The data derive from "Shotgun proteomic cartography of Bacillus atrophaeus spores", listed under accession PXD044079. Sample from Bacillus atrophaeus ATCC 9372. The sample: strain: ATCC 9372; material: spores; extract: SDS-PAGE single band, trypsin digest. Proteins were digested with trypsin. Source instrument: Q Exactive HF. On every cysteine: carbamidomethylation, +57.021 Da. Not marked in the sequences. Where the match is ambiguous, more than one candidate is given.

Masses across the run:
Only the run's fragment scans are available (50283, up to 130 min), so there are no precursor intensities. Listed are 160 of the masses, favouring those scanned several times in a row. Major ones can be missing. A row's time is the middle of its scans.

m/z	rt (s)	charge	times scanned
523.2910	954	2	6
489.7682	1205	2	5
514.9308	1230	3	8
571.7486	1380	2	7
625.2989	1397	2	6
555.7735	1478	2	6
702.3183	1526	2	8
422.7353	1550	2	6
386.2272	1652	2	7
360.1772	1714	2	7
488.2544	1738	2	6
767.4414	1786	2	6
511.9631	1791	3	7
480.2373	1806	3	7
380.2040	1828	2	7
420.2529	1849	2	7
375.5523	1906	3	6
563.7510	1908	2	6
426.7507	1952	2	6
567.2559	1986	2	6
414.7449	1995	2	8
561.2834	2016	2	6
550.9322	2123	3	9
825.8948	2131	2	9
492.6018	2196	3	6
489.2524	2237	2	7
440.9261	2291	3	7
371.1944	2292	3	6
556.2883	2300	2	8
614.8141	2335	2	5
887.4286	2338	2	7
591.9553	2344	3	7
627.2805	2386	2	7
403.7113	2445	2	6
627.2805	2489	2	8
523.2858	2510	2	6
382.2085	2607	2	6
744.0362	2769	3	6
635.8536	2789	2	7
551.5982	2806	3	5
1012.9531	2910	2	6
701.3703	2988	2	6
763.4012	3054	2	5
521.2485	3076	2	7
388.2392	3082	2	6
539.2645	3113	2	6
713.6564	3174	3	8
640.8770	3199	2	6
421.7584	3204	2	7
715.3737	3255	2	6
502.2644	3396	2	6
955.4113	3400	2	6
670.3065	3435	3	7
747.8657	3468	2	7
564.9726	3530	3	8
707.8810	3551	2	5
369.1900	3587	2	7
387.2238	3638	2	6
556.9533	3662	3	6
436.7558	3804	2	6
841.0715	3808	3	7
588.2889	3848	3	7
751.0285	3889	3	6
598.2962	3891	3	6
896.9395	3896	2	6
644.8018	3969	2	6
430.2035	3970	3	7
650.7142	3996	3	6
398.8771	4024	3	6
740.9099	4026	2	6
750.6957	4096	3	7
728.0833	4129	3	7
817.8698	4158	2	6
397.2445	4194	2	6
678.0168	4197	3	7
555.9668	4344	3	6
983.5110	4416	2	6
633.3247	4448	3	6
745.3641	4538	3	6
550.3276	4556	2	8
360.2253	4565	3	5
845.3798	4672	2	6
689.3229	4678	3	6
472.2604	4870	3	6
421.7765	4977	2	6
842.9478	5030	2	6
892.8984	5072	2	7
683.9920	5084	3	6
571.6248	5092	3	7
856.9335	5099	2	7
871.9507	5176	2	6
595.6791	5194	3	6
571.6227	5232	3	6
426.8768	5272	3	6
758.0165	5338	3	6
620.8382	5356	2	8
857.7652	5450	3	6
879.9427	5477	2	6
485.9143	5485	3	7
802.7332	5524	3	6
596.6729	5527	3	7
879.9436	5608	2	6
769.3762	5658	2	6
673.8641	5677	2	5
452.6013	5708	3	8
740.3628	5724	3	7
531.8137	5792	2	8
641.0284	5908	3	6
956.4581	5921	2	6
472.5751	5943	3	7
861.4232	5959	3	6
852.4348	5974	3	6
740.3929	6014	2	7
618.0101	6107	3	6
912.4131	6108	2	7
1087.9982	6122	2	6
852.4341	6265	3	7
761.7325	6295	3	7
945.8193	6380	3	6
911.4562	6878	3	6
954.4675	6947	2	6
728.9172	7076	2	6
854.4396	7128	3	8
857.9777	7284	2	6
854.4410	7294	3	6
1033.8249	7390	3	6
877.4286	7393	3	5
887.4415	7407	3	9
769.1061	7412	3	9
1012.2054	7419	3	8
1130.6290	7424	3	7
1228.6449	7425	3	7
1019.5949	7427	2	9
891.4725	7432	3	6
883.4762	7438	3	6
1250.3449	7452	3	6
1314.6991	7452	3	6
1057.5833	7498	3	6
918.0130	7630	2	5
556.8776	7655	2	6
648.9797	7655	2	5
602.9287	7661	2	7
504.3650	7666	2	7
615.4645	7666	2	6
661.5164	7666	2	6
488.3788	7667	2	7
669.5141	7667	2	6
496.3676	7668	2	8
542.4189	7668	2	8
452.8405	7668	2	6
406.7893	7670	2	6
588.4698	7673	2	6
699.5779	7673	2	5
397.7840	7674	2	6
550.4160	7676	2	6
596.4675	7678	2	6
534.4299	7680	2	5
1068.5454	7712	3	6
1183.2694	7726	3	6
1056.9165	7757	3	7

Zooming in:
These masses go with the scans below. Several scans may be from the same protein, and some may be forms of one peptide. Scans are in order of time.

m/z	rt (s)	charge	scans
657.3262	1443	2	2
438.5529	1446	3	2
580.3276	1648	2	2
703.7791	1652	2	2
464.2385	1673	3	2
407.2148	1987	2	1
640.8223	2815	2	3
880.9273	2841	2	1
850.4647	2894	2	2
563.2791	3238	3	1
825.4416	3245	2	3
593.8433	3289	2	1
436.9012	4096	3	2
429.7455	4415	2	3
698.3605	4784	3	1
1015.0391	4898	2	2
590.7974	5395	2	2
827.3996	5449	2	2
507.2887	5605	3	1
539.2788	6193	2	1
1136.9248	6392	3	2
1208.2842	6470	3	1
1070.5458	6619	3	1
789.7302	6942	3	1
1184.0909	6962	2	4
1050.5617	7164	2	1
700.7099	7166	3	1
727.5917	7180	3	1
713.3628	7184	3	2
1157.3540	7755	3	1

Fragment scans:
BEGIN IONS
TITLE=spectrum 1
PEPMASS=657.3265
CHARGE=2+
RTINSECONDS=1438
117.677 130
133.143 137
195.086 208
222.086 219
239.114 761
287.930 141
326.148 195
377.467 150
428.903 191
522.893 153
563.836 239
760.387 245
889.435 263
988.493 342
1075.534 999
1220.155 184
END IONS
Leading candidate: THSVELNEQTR
Probability: 0.90
Ions assigned: 239.11 is b2, 326.15 is b3, 760.39 is y6, 889.44 is y7, 988.49 is y8, 1075.53 is y9

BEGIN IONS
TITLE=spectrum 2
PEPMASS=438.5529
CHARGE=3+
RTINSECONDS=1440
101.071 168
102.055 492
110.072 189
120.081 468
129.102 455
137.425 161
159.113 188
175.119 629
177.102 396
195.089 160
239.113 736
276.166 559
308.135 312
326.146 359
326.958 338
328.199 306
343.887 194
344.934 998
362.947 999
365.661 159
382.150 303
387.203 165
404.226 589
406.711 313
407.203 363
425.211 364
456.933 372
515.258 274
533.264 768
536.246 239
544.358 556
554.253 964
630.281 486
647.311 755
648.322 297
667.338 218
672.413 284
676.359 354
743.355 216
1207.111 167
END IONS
Leading candidate: THSVELNEQTR
Probability: 0.99
Ions assigned: 101.07 is Q immonium, 102.06 is E immonium, 110.07 is H immonium, 175.12 is y1, 239.11 is b2, 276.17 is y2, 308.14 is b3-18, 326.15 is b3, 387.20 is y3-17, 404.23 is y3, 407.20 is b4-18, 425.21 is b4, 515.26 is y4-18, 533.26 is y4, 536.25 is b5-18, 554.25 is b5, 630.28 is y5-17, 647.31 is y5, 667.34 is b6, 743.36 is y6-17

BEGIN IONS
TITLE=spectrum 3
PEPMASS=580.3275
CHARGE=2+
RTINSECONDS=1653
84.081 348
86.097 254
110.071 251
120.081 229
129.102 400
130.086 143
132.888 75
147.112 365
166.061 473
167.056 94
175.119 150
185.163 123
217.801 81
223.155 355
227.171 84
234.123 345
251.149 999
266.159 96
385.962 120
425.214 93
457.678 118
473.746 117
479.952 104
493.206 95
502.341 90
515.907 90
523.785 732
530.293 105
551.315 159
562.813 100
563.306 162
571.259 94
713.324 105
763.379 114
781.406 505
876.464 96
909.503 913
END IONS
Leading candidate: LHKTEGLSFK
Probability: 0.99
Ions assigned: 84.08 is K-17 immonium, 86.10 is L/I immonium, 110.07 is H immonium, 120.08 is F immonium, 129.10 is y1-18, 130.09 is y1-17, 147.11 is y1, 223.16 is a2, 251.15 is b2, 266.16 is int HK, 523.79 is y9(2+), 551.32 is y5, 781.41 is y7, 909.50 is y8

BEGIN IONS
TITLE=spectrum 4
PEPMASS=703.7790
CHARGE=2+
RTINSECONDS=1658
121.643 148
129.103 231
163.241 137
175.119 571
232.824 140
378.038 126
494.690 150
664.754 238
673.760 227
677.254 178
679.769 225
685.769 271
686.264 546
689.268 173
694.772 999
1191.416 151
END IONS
Leading candidate: unassigned

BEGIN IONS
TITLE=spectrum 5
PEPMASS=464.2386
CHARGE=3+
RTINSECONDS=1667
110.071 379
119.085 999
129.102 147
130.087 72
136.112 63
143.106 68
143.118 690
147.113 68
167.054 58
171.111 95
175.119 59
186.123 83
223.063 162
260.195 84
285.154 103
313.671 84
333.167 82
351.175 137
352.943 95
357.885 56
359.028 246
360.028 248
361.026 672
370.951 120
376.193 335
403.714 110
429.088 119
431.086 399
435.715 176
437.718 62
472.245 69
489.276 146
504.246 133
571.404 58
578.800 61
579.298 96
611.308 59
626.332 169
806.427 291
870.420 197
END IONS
Leading candidate: GLNVHPM[+15.9949]HIGGSR
Probability: 0.99
Ions assigned: 110.07 is H immonium, 143.12 is a2, 171.11 is b2, 175.12 is y1, 285.15 is b3, 313.67 is y6(2+), 351.18 is int NVH, 376.19 is y4, 403.71 is y8-64(2+), 435.72 is y8(2+), 472.25 is y5-17, 489.28 is y5, 504.25 is y9(2+), 626.33 is y6, 806.43 is y8-64, 870.42 is y8

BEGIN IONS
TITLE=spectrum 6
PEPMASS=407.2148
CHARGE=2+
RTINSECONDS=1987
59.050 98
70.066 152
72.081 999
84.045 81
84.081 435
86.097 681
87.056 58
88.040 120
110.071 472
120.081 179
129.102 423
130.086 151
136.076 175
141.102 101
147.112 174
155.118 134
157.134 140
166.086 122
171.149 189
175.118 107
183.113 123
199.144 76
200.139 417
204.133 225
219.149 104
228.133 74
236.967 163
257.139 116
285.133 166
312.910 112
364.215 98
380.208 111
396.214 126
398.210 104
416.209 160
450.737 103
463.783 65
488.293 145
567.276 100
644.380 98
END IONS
Leading candidate: HFLPDGK
Probability: 0.95
Ions assigned: 70.07 is P immonium, 84.08 is K-17 immonium, 86.10 is L/I immonium, 88.04 is D immonium, 110.07 is H immonium, 120.08 is F immonium, 129.10 is y1-18, 130.09 is y1-17, 147.11 is y1, 204.13 is y2, 257.14 is a2, 285.13 is b2, 380.21 is b3-18, 398.21 is parent-18(2+), 416.21 is y4

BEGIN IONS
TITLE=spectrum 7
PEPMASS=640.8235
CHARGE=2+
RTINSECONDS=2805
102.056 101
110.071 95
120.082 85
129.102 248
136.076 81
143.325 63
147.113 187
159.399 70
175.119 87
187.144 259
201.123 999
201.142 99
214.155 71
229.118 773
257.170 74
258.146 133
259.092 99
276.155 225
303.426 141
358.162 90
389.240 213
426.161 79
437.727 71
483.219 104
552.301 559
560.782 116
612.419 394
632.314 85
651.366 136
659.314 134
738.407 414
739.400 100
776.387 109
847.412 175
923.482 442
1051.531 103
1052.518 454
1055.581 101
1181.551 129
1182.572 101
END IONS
Leading candidate: VEEGQSVYIEK
Probability: 0.99
Ions assigned: 102.06 is E immonium, 129.10 is y1-18, 136.08 is Y immonium, 147.11 is y1, 201.12 is a2, 229.12 is b2, 258.15 is y2-18, 259.09 is int EE, 276.16 is y2, 358.16 is b3, 389.24 is y3, 552.30 is y4, 632.31 is parent-17(2+), 651.37 is y5, 738.41 is y6, 923.48 is y8, 1052.52 is y9, 1181.55 is y10

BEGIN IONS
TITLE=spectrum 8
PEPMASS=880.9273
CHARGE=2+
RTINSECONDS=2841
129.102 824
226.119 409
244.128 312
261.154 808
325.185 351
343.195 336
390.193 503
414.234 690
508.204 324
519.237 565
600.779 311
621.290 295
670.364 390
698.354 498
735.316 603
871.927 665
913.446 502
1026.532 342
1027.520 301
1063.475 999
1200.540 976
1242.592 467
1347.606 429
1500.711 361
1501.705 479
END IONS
Leading candidate: LTQAFHGSAITDEENK
Probability: 0.99
Ions assigned: 129.10 is y1-18, 244.13 is y2-17, 261.15 is y2, 325.19 is b3-18, 343.20 is b3, 390.19 is y3, 414.23 is b4, 519.24 is y4, 600.78 is y11(2+), 670.36 is a6, 698.35 is b6, 735.32 is y6, 871.93 is parent-18(2+), 913.45 is b9, 1026.53 is b10, 1063.48 is y10, 1200.54 is y11, 1242.59 is b12, 1347.61 is y12, 1500.71 is b14, 1501.71 is b14 13C

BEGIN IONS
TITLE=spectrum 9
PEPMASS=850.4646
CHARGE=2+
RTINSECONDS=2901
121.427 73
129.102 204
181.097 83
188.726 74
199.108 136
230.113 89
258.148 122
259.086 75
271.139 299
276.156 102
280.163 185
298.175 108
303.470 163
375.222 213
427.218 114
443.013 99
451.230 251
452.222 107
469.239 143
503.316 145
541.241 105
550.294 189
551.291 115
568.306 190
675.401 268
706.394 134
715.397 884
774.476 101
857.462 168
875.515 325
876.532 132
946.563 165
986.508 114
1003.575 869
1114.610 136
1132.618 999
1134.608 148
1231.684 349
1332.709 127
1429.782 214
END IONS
Leading candidate: VGNPTVEGATVTAKVEK
Probability: 0.99
Ions assigned: 129.10 is a2, 181.10 is int PT-18, 199.11 is int PT, 230.11 is int GAT, 258.15 is y2-18, 271.14 is b3, 276.16 is y2, 280.16 is int PTV-18, 298.18 is int PTV, 375.22 is y3, 427.22 is int PTVE, 451.23 is b5-18, 469.24 is b5, 503.32 is y4, 550.29 is b6-18, 568.31 is b6, 675.40 is y6, 706.39 is y14-18(2+), 715.40 is y14(2+), 774.48 is y7, 875.52 is y8, 946.56 is y9, 1003.58 is y10, 1114.61 is y11-18, 1132.62 is y11, 1231.68 is y12, 1429.78 is y14

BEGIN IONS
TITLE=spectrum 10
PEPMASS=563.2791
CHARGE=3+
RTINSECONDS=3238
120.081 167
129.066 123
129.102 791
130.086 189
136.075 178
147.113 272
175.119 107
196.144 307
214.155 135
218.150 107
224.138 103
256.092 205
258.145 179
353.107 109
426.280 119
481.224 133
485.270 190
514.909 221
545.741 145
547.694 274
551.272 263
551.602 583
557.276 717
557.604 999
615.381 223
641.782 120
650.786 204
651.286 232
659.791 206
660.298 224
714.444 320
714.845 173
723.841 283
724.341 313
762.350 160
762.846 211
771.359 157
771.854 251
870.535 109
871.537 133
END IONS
Leading candidate: QIKVEEGQSVYIEK with a calcium ion in place of two protons (+37.947 Da); the site is not settled
Probability: 0.40
Ions assigned: 129.10 is y1-18, 130.09 is y1-17, 136.08 is Y immonium, 147.11 is y1, 214.16 is a2, 224.14 is b2-18, 481.22 is y8(2+), 545.74 is y9(2+), 557.28 is parent-18(3+), 557.60 is parent-17(3+), 650.79 is y11-18(2+), 651.29 is y11-17(2+), 659.79 is y11(2+), 660.30 is y11(2+) 13C, 714.85 is y12-18(2+), 723.84 is y12(2+), 724.34 is y12(2+) 13C, 762.35 is b13-18(2+), 762.85 is b13-17(2+), 771.36 is b13(2+), 771.85 is b13(2+) 13C

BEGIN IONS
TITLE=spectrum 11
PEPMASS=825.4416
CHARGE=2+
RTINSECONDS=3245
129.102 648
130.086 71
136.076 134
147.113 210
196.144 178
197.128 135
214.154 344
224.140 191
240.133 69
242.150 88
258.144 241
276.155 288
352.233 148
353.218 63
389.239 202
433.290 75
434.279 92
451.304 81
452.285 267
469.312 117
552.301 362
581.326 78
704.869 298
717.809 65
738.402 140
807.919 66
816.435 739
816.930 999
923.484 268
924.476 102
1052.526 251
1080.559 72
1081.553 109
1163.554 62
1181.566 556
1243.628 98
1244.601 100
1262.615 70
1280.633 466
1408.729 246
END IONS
Against scan 7, this peptide measures about 369.24 Da heavier. Shared peaks include scan 7's y1, y2, y3, y4, y6, y8, y9 and y10.
Leading candidate: QIKVEEGQSVYIEK
Probability: 0.99
Ions assigned: 129.10 is y1-18, 130.09 is y1-17, 136.08 is Y immonium, 147.11 is y1, 214.15 is a2, 224.14 is b2-18, 242.15 is b2, 258.14 is y2-18, 276.16 is y2, 352.23 is b3-18, 353.22 is b3-17, 389.24 is y3, 451.30 is b4-18, 452.29 is b4-17, 469.31 is b4, 552.30 is y4, 581.33 is b5-17, 704.87 is y12(2+), 738.40 is y6, 816.44 is parent-18(2+), 816.93 is parent-17(2+), 923.48 is y8, 1052.53 is y9, 1080.56 is b10-18, 1081.55 is b10-17, 1163.55 is y10-18, 1181.57 is y10, 1243.63 is b11-18, 1262.62 is y11-18, 1280.63 is y11, 1408.73 is y12

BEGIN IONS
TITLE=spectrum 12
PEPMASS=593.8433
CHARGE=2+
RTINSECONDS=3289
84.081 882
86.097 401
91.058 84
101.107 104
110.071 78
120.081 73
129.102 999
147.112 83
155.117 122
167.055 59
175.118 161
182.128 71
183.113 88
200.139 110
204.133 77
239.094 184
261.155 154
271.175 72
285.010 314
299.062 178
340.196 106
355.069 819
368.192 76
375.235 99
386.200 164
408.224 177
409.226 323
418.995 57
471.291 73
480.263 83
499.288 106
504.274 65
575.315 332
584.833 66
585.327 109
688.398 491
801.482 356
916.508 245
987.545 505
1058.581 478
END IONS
Leading candidate: KAADIIAETVR
Probability: 0.99
Ions assigned: 84.08 is K-17 immonium, 86.10 is L/I immonium, 101.11 is a1, 175.12 is y1, 182.13 is b2-18, 183.11 is b2-17, 200.14 is b2, 271.18 is b3, 368.19 is b4-18, 375.24 is y3, 386.20 is b4, 471.29 is a5, 499.29 is b5, 504.27 is y4, 575.32 is y5, 584.83 is parent-18(2+), 585.33 is parent-17(2+), 688.40 is y6, 801.48 is y7, 916.51 is y8, 987.55 is y9, 1058.58 is y10

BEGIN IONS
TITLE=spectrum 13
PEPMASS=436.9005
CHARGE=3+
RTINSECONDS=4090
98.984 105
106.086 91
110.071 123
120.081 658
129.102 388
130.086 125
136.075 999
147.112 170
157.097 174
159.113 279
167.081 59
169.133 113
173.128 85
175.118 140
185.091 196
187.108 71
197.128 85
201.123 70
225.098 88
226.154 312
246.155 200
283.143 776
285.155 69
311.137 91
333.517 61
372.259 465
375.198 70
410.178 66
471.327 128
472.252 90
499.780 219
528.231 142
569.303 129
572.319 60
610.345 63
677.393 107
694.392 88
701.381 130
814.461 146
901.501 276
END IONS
Leading candidate: YFPSIDDVPKK
Probability: 0.99
Ions assigned: 120.08 is F immonium, 129.10 is y1-18, 130.09 is y1-17, 136.08 is Y immonium, 147.11 is y1, 157.10 is int PS-28, 167.08 is int PS-18, 169.13 is int VP-28, 173.13 is int SI-28, 185.09 is int PS, 197.13 is int VP, 201.12 is int SI, 226.15 is int PK, 283.14 is a2, 311.14 is b2, 372.26 is y3, 471.33 is y4, 499.78 is y9(2+), 528.23 is int PSIDD, 701.38 is y6, 814.46 is y7, 901.50 is y8

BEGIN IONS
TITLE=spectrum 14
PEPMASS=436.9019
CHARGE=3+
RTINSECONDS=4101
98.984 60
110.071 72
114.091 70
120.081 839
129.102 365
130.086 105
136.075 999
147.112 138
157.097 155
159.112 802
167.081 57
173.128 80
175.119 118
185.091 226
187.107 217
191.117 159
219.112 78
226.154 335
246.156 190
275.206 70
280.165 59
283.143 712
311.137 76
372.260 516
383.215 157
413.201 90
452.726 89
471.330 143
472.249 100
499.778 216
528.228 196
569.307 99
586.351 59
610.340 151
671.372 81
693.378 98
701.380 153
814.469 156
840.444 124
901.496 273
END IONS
Same precursor as scan 13 and at about the same time. The peaks in common include scan 13's b2, y1, y3, y4, y6, y7, y8 and y9(2+).
Leading candidate: YFPSIDDVPKK
Probability: 0.90
Ions assigned: 120.08 is F immonium, 129.10 is y1-18, 130.09 is y1-17, 136.08 is Y immonium, 147.11 is y1, 157.10 is int PS-28, 167.08 is int PS-18, 185.09 is int PS, 226.15 is int PK, 275.21 is y2, 283.14 is a2, 311.14 is b2, 372.26 is y3, 413.20 is int PSID, 471.33 is y4, 499.78 is y9(2+), 528.23 is int PSIDD, 586.35 is y5, 701.38 is y6, 814.47 is y7, 901.50 is y8

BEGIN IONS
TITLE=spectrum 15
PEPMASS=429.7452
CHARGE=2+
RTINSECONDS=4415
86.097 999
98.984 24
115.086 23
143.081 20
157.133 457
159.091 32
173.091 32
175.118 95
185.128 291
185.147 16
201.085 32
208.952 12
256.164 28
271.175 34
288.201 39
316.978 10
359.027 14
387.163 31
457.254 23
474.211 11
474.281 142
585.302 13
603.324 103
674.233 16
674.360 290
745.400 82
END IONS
Leading candidate: LAAEWLR
Probability: 0.99
Ions assigned: 86.10 is L/I immonium, 115.09 is int AA-28, 143.08 is int AA, 157.13 is a2, 159.09 is W immonium, 173.09 is int AE-28, 175.12 is y1, 185.13 is b2, 201.09 is int AE, 256.16 is b3, 271.18 is y2-17, 288.20 is y2, 387.16 is int AEW, 457.25 is y3-17, 474.28 is y3, 603.32 is y4, 674.36 is y5, 745.40 is y6

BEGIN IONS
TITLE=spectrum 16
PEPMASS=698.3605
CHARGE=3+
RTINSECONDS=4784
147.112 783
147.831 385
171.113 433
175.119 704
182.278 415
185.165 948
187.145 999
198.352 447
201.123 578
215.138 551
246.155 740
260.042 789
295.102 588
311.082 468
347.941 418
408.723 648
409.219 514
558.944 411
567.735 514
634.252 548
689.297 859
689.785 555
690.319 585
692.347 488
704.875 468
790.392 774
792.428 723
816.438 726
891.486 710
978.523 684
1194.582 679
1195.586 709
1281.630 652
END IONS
Leading candidate: no peptide assigned

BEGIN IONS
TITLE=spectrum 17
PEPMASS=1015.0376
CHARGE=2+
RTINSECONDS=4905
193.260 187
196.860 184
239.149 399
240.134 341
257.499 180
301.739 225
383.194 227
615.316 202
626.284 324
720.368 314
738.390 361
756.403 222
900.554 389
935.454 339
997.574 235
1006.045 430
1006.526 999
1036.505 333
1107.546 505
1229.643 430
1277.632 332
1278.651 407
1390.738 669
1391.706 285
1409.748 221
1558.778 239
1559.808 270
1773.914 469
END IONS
Leading candidate: QKPDAVLGLATGGTPEGVYR
Probability: 0.90
Ions assigned: 239.15 is b2-18, 240.13 is b2-17, 383.19 is int PDAV, 720.37 is y6, 935.45 is y9, 1006.05 is parent-18(2+), 1006.53 is parent-17(2+), 1036.51 is y10, 1107.55 is y11, 1277.63 is y13, 1390.74 is y14

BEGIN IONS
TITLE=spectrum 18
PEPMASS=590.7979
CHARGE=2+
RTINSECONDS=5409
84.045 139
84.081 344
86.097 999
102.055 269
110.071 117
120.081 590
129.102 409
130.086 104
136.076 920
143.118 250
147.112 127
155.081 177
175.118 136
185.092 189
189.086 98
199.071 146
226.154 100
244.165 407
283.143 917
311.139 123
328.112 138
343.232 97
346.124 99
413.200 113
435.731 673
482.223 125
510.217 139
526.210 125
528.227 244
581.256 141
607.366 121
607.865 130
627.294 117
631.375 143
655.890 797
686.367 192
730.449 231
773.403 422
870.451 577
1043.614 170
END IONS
Relative to scan 13, this peptide measures about 128.10 Da lighter. The peaks in common include that scan's b2 and y1. Moved by the same mass, divided by the ion's charge: that scan's y3 to 244.17 (y2 here), y4 to 343.23 (y3 here), y7 to 686.37 (y6 here), y8 to 773.40 (y7 here), y9(2+) to 435.73 (y8(2+) here).
Leading candidate: YFPSIDDVPK
Probability: 0.99
Ions assigned: 84.08 is K-17 immonium, 86.10 is L/I immonium, 120.08 is F immonium, 129.10 is y1-18, 130.09 is y1-17, 136.08 is Y immonium, 147.11 is y1, 185.09 is int PS, 226.15 is y2-18, 244.17 is y2, 283.14 is a2, 311.14 is b2, 343.23 is y3, 413.20 is int PSID, 435.73 is y8(2+), 528.23 is int PSIDD, 627.29 is int PSIDDV, 686.37 is y6, 773.40 is y7, 870.45 is y8

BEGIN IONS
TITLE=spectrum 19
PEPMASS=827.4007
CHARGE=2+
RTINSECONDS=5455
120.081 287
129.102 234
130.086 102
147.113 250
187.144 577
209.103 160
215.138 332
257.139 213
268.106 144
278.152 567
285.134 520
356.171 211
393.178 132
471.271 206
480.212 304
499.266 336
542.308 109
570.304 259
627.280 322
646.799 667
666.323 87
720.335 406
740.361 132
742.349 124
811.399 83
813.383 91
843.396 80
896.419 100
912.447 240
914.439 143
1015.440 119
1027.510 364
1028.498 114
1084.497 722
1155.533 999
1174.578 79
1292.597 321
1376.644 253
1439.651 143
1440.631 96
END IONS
Leading candidate: TIFHAGDTALFSDMK
Probability: 0.99
Ions assigned: 120.08 is F immonium, 129.10 is y1-18, 130.09 is y1-17, 147.11 is y1, 187.14 is a2, 209.10 is int HA, 215.14 is b2, 257.14 is int FH-28, 278.15 is y2, 285.13 is int FH, 356.17 is int FHA, 393.18 is y3, 471.27 is a4, 480.21 is y4, 499.27 is b4, 542.31 is a5, 570.30 is b5, 627.28 is y5, 646.80 is y12(2+), 720.34 is y13(2+), 740.36 is y6, 742.35 is b7, 811.40 is y7, 843.40 is b8, 896.42 is b9-18, 912.45 is y8, 914.44 is b9, 1027.51 is b10, 1084.50 is y10, 1155.53 is y11, 1174.58 is b11, 1292.60 is y12, 1376.64 is b13, 1439.65 is y13

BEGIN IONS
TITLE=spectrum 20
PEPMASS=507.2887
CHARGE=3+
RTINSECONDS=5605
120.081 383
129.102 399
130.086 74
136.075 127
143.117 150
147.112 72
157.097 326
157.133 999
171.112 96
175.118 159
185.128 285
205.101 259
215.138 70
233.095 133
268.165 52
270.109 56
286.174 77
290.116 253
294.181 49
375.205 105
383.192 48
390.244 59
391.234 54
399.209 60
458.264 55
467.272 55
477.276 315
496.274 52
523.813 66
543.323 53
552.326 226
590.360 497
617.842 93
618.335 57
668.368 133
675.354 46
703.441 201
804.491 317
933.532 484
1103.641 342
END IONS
Leading candidate: AITMGIETILSSKR
Probability: 0.99
Ions assigned: 143.12 is int GI-28, 157.13 is a2, 171.11 is int GI, 175.12 is y1, 185.13 is b2, 205.10 is int TM-28, 215.14 is int IT, 233.10 is int TM, 268.17 is b3-18, 286.17 is b3, 290.12 is int TMG, 390.24 is y3, 399.21 is b4-18, 458.26 is y8-18(2+), 467.27 is y8(2+), 477.28 is y4, 523.81 is y9(2+), 543.32 is y10-18(2+), 552.33 is y10(2+), 590.36 is y5, 617.84 is y11(2+), 668.37 is y12(2+), 703.44 is y6, 804.49 is y7, 933.53 is y8, 1103.64 is y10

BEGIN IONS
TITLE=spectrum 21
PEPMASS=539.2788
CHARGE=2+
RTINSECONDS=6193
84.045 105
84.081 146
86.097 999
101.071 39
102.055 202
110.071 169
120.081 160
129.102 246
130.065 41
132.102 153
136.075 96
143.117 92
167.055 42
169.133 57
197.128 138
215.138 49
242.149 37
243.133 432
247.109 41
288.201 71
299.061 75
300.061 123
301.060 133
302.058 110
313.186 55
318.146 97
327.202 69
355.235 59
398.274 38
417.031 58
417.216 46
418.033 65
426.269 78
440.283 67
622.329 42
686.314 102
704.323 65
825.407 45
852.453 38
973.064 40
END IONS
Leading candidate: VM[+15.9949]AVGETIEL
Probability: 0.85
Ions assigned: 84.05 is E-18 immonium, 86.10 is L/I immonium, 102.06 is E immonium, 132.10 is y1, 197.13 is int TI-18, 215.14 is int TI, 243.13 is y2-18, 247.11 is b2, 318.15 is b3, 417.22 is b4, 686.31 is b7-18, 704.32 is b7

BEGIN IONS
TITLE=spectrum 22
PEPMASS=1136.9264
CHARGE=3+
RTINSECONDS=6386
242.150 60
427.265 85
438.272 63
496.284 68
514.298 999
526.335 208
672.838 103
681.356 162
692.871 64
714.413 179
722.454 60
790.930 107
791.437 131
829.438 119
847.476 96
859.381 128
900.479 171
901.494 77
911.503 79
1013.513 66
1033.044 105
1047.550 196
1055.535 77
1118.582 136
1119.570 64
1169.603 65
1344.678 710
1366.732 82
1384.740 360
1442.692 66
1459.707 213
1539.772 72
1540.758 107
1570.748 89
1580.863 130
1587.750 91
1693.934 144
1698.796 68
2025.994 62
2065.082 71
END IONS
Leading candidate: AKQVVPVHYNTFPVIQQDPEAFADSLPGGVGK
Probability: 0.90
Ions assigned: 242.15 is int IQ, 427.27 is b4, 438.27 is int PVIQ, 514.30 is y6, 526.34 is b5, 672.84 is y14(2+), 681.36 is int PVIQQD, 692.87 is b12(2+), 714.41 is y8, 722.45 is b7, 790.93 is b14(2+), 791.44 is b14(2+) 13C, 829.44 is y9, 847.48 is b15(2+), 900.48 is y10, 911.50 is b16(2+), 1033.04 is b18(2+), 1047.55 is y11, 1118.58 is y12, 1344.68 is y14, 1366.73 is b12-18, 1384.74 is b12, 1442.69 is y15-17, 1459.71 is y15, 1570.75 is y16-17, 1580.86 is b14, 1587.75 is y16, 1693.93 is b15, 1698.80 is y17-17, 2065.08 is b18

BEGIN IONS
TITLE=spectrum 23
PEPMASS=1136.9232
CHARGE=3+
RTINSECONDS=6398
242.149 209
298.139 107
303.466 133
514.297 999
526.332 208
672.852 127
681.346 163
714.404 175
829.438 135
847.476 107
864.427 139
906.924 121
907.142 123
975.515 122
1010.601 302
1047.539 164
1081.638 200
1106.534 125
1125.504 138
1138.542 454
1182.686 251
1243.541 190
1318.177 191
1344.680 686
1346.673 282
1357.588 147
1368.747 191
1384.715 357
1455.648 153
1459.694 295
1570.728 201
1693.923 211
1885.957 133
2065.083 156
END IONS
The same precursor as scan 22 and at about the same time. Recurring here: that scan's b18, y6, y8, y9, y11, y14, y14(2+) and y15.
Leading candidate: AKQVVPVHYNTFPVIQQDPEAFADSLPGGVGK
Probability: 0.90
Ions assigned: 242.15 is int IQ, 298.14 is int PEA, 514.30 is y6, 526.33 is b5, 672.85 is y14(2+), 714.40 is y8, 829.44 is y9, 847.48 is b15(2+), 975.52 is b17(2+), 1047.54 is y11, 1344.68 is y14, 1384.72 is b12, 1459.69 is y15, 1570.73 is y16-17, 1693.92 is b15, 2065.08 is b18

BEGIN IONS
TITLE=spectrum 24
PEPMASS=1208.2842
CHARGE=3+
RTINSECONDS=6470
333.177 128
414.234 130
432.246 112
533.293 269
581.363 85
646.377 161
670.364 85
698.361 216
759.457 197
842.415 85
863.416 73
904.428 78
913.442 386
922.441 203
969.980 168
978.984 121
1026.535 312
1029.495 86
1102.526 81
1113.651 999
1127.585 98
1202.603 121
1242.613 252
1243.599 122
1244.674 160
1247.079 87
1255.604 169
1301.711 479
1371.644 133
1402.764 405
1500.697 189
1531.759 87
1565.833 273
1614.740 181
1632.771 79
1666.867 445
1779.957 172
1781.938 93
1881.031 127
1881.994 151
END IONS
Against scan 8, the neutral mass is about 1861.99 Da heavier. Recurring here: scan 8's b4, b6, b9, b10, b12 and b14. Shifted by that mass, divided by the ion's charge: that scan's y11(2+) to 1531.76 (y29(2+) here).
Leading candidate: LTQAFHGSAITDEENKTITYTGMPSGILLTVEGK
Probability: 0.99
Ions assigned: 333.18 is y3, 414.23 is b4, 432.25 is y4, 533.29 is y5, 581.36 is int PSGILL, 646.38 is y6, 670.36 is a6, 698.36 is b6, 759.46 is y7, 842.42 is b8, 863.42 is b16-17(2+), 913.44 is b9, 922.44 is b17(2+), 969.98 is b18-18(2+), 978.98 is b18(2+), 1026.54 is b10, 1102.53 is b20-17(2+), 1113.65 is y11, 1127.59 is b11, 1202.60 is parent-17(3+), 1242.61 is b12, 1247.08 is b23-17(2+), 1255.60 is b23(2+), 1301.71 is y13, 1371.64 is b13, 1402.76 is y14, 1500.70 is b14, 1531.76 is y29(2+), 1565.83 is y15, 1614.74 is b15, 1666.87 is y16, 1779.96 is y17

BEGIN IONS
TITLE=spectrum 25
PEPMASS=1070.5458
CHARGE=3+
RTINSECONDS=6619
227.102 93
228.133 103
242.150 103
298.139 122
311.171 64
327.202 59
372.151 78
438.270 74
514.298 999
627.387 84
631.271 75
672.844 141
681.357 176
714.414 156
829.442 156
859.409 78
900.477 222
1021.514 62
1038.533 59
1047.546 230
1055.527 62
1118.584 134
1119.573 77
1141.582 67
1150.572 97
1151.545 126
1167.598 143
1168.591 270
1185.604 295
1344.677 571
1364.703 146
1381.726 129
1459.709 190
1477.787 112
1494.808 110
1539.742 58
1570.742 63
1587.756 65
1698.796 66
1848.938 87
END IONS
Against scan 23, the neutral mass is about 199.13 Da lighter. The peaks in common include scan 23's y6, y8, y9, y11, y14, y14(2+) and y15. Shifted by that mass: that scan's b5 to 327.20 (b3 here), b12 to 1185.60 (b10 here), b15 to 1494.81 (b13 here).
Leading candidate: QVVPVHYNTFPVIQQDPEAFADSLPGGVGK
Probability: 0.99
Ions assigned: 227.10 is int PE, 228.13 is b2, 242.15 is int IQ, 298.14 is int PEA, 311.17 is int PGGV, 327.20 is b3, 372.15 is int QQD, 438.27 is int PVIQ, 514.30 is y6, 627.39 is y7, 631.27 is int PEAFAD, 672.84 is y14(2+), 681.36 is int PVIQQD, 714.41 is y8, 829.44 is y9, 900.48 is y10, 1021.51 is b9-17, 1038.53 is b9, 1047.55 is y11, 1118.58 is y12, 1167.60 is b10-18, 1185.60 is b10, 1344.68 is y14, 1364.70 is b12-17, 1381.73 is b12, 1459.71 is y15, 1477.79 is b13-17, 1494.81 is b13, 1570.74 is y16-17, 1587.76 is y16, 1698.80 is y17-17, 1848.94 is b16-17

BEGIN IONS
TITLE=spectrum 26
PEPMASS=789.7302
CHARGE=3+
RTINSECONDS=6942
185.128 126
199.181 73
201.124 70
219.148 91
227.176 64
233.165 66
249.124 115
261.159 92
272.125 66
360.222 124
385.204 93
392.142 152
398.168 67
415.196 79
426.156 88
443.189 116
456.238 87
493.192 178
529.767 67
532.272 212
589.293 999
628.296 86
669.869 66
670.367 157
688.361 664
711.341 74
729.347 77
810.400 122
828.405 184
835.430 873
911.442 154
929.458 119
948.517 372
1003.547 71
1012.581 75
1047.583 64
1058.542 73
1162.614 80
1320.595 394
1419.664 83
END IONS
Leading candidate: LAAEAGDTVTFEDVLFVGGDNVK
Probability: 0.99
Ions assigned: 185.13 is b2, 201.12 is int TV, 233.17 is int LF-28, 249.12 is int TF, 261.16 is int LF, 272.13 is int AAE, 360.22 is y3, 385.20 is b4, 392.14 is int FED, 493.19 is int TFED, 532.27 is y5, 589.29 is y6, 628.30 is b7, 688.36 is y7, 729.35 is b8, 810.40 is b9-18, 828.41 is b9, 835.43 is y8, 911.44 is b10-18, 929.46 is b10, 948.52 is y9, 1047.58 is y10, 1162.61 is y11, 1320.60 is b13, 1419.66 is b14

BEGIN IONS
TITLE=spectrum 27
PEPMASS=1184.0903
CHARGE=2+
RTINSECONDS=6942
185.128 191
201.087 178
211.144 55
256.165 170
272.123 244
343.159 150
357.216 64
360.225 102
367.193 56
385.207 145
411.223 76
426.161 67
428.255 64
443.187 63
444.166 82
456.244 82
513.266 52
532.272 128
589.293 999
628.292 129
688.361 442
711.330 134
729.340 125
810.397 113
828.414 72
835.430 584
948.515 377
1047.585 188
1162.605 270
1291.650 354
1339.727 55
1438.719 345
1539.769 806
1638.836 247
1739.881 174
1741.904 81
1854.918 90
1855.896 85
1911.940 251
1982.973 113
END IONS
The same neutral mass as scan 26, at another charge and at about the same time. Shared peaks include that scan's y3, y5, y6, y7, y8, y9, y10 and y11.
Leading candidate: LAAEAGDTVTFEDVLFVGGDNVK
Probability: 0.99
Ions assigned: 185.13 is b2, 201.09 is int AE, 256.17 is b3, 272.12 is int AAE, 343.16 is int AAEA, 360.23 is y3, 367.19 is b4-18, 385.21 is b4, 456.24 is b5, 513.27 is b6, 532.27 is y5, 589.29 is y6, 628.29 is b7, 688.36 is y7, 711.33 is b8-18, 729.34 is b8, 810.40 is b9-18, 828.41 is b9, 835.43 is y8, 948.52 is y9, 1047.59 is y10, 1162.61 is y11, 1291.65 is y12, 1438.72 is y13, 1539.77 is y14, 1638.84 is y15, 1739.88 is y16, 1854.92 is y17, 1911.94 is y18, 1982.97 is y19

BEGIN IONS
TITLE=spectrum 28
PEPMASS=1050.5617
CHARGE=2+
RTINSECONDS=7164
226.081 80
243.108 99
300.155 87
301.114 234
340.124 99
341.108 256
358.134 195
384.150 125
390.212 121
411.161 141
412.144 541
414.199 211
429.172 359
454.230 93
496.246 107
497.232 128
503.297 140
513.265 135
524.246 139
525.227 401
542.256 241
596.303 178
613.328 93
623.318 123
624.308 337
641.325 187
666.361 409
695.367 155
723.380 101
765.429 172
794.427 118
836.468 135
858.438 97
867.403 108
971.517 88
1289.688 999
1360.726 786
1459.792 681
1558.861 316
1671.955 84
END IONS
Leading candidate: QNDALVVAPNELAVYLGWK
Probability: 0.99
Ions assigned: 226.08 is b2-17, 243.11 is b2, 300.16 is int DAL, 301.11 is int NDA, 340.12 is b3-18, 341.11 is b3-17, 358.13 is b3, 390.21 is y3, 411.16 is b4-18, 412.14 is b4-17, 414.20 is int NDAL, 429.17 is b4, 454.23 is int PNEL, 503.30 is y4, 524.25 is b5-18, 525.23 is b5-17, 542.26 is b5, 613.33 is a6, 623.32 is b6-18, 641.33 is b6, 666.36 is y5, 765.43 is y6, 836.47 is y7, 1289.69 is y11, 1360.73 is y12, 1459.79 is y13, 1558.86 is y14, 1671.96 is y15

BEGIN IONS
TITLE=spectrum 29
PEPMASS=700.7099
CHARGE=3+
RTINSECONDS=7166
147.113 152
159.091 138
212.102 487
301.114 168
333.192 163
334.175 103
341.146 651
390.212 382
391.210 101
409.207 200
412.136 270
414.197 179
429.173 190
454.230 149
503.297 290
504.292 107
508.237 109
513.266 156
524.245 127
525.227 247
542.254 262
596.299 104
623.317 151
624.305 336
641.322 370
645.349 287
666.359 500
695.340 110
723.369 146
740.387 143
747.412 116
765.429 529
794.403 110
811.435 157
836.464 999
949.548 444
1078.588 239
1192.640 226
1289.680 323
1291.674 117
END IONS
The same neutral mass as scan 28, at another charge and at about the same time. Shared peaks include scan 28's b5, b6, y3, y4, y5, y6, y7 and y11.
Leading candidate: QNDALVVAPNELAVYLGWK
Probability: 0.99
Ions assigned: 147.11 is y1, 159.09 is W immonium, 212.10 is int PN, 301.11 is int NDA, 333.19 is y2, 334.18 is int AVY, 341.15 is int PNE, 390.21 is y3, 414.20 is int NDAL, 429.17 is b4, 454.23 is int PNEL, 503.30 is y4, 524.25 is b5-18, 525.23 is b5-17, 542.25 is b5, 623.32 is b6-18, 624.31 is b6-17, 641.32 is b6, 645.35 is y11(2+), 666.36 is y5, 723.37 is b7-17, 740.39 is b7, 765.43 is y6, 794.40 is b8-17, 811.44 is b8, 836.46 is y7, 949.55 is y8, 1078.59 is y9, 1192.64 is y10, 1289.68 is y11

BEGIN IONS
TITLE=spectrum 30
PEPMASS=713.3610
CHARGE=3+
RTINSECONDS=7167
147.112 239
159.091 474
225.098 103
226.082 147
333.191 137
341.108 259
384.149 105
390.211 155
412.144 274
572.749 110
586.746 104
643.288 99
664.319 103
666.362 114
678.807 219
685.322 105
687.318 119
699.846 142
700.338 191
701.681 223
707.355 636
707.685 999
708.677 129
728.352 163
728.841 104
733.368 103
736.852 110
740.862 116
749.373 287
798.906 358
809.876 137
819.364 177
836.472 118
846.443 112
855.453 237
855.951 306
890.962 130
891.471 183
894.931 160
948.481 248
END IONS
Compared with scan 28, this peptide measures about 37.95 Da heavier. Shared peaks include scan 28's y3, y5 and y7.
Leading candidate: QNDALVVAPNELAVYLGWK with a potassium ion in place of a proton (+37.956 Da) (unlocalised)
Probability: 0.90
Ions assigned: 147.11 is y1, 159.09 is W immonium, 225.10 is b2-18, 226.08 is b2-17, 333.19 is y2, 341.11 is b3-17, 390.21 is y3, 412.14 is b4-17, 664.32 is y11(2+), 666.36 is y5, 699.85 is y12(2+), 707.36 is parent-18(3+), 707.69 is parent-17(3+), 740.86 is y13-17(2+), 749.37 is y13(2+), 798.91 is y14(2+), 836.47 is y7, 846.44 is y15-18(2+), 855.45 is y15(2+), 855.95 is y15(2+) 13C, 890.96 is y16(2+), 891.47 is b9-17, 948.48 is y17(2+)

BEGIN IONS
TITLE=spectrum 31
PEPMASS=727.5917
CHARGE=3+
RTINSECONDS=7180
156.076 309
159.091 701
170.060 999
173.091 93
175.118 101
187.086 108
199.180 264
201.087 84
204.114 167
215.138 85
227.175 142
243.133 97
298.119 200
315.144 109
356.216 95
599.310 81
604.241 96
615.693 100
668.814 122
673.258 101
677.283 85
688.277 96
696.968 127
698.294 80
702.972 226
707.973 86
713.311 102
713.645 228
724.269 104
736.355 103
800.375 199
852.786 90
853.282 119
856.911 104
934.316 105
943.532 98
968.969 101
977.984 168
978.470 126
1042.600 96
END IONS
Leading candidate: no peptide assigned

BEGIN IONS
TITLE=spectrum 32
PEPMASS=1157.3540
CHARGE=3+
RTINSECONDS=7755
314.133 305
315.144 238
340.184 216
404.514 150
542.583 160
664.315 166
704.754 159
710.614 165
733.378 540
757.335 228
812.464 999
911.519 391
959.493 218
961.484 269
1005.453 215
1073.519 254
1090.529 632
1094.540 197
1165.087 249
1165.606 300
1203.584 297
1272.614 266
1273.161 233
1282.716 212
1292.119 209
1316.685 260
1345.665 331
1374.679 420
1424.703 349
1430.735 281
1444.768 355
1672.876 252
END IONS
Leading candidate: not identified

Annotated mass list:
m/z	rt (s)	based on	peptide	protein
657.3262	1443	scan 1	THSVELNEQTR	nagB
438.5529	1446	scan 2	THSVELNEQTR	nagB
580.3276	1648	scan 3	LHKTEGLSFK	nagB
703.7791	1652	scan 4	unknown	-
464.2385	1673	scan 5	GLNVHPM[+15.9949]HIGGSR	UPF0173 metal-dependent hydrolase BATR1942_12435 (A0ABM5LZS8)
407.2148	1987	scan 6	HFLPDGK	nagB
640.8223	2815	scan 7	VEEGQSVYIEK	rplU
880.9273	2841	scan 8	LTQAFHGSAITDEENK	UPF0173 metal-dependent hydrolase BATR1942_12435 (A0ABM5LZS8)
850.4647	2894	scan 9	VGNPTVEGATVTAKVEK	rplU
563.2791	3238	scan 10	QIKVEEGQSVYIEK, carrying a calcium ion in place of two protons (+37.947 Da) at an undetermined site (only a guess)	rplU, if the peptide is right
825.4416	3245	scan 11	QIKVEEGQSVYIEK	rplU
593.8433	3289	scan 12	KAADIIAETVR	nagB
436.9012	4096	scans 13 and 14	YFPSIDDVPKK	nagB
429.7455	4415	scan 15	LAAEWLR	UPF0173 metal-dependent hydrolase BATR1942_12435 (A0ABM5LZS8)
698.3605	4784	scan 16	unknown	-
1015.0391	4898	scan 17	QKPDAVLGLATGGTPEGVYR	nagB
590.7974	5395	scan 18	YFPSIDDVPK	nagB
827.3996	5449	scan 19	TIFHAGDTALFSDMK	UPF0173 metal-dependent hydrolase BATR1942_12435 (A0ABM5LZS8)
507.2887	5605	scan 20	AITMGIETILSSKR	nagB
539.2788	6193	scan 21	VM[+15.9949]AVGETIEL	UPF0173 metal-dependent hydrolase BATR1942_12435 (A0ABM5LZS8)
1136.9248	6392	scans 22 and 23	AKQVVPVHYNTFPVIQQDPEAFADSLPGGVGK	UPF0173 metal-dependent hydrolase BATR1942_12435 (A0ABM5LZS8)
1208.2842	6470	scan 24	LTQAFHGSAITDEENKTITYTGMPSGILLTVEGK	UPF0173 metal-dependent hydrolase BATR1942_12435 (A0ABM5LZS8)
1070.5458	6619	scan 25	QVVPVHYNTFPVIQQDPEAFADSLPGGVGK	UPF0173 metal-dependent hydrolase BATR1942_12435 (A0ABM5LZS8)
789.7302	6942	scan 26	LAAEAGDTVTFEDVLFVGGDNVK	rplU
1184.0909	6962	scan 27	LAAEAGDTVTFEDVLFVGGDNVK	rplU
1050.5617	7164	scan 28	QNDALVVAPNELAVYLGWK	UPF0173 metal-dependent hydrolase BATR1942_12435 (A0ABM5LZS8)
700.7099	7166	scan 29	QNDALVVAPNELAVYLGWK	UPF0173 metal-dependent hydrolase BATR1942_12435 (A0ABM5LZS8)
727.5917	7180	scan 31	unknown	-
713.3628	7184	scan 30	QNDALVVAPNELAVYLGWK with a potassium ion in place of a proton (+37.956 Da); the site is not settled	UPF0173 metal-dependent hydrolase BATR1942_12435 (A0ABM5LZS8)
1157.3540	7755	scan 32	unknown	-

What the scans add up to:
- Scans 1, 2, 3, 6, 12, 13, 14, 17, 18 and 20: 8 peptides of Glucosamine-6-phosphate deaminase (nagB, A0ABM5M1L5). These scans cover residues 15-45, 50-59, 99-105, 152-162 and 168-192 of its 242 residues.
- Scans 5, 8, 15, 19, 21, 22, 23, 24, 25, 28, 29 and 30: 9 peptides of UPF0173 metal-dependent hydrolase BATR1942_12435 (BATR1942_12435, A0ABM5LZS8). These scans cover residues 63-94, 103-151 and 179-227 of its 227 residues.
- Scans 7, 9, 11, 26 and 27: 4 peptides of Large ribosomal subunit protein bL21 (rplU, A0ABN3ZBU0). These scans cover residues 11-64 of its 102 residues. Scan 10 may belong here too.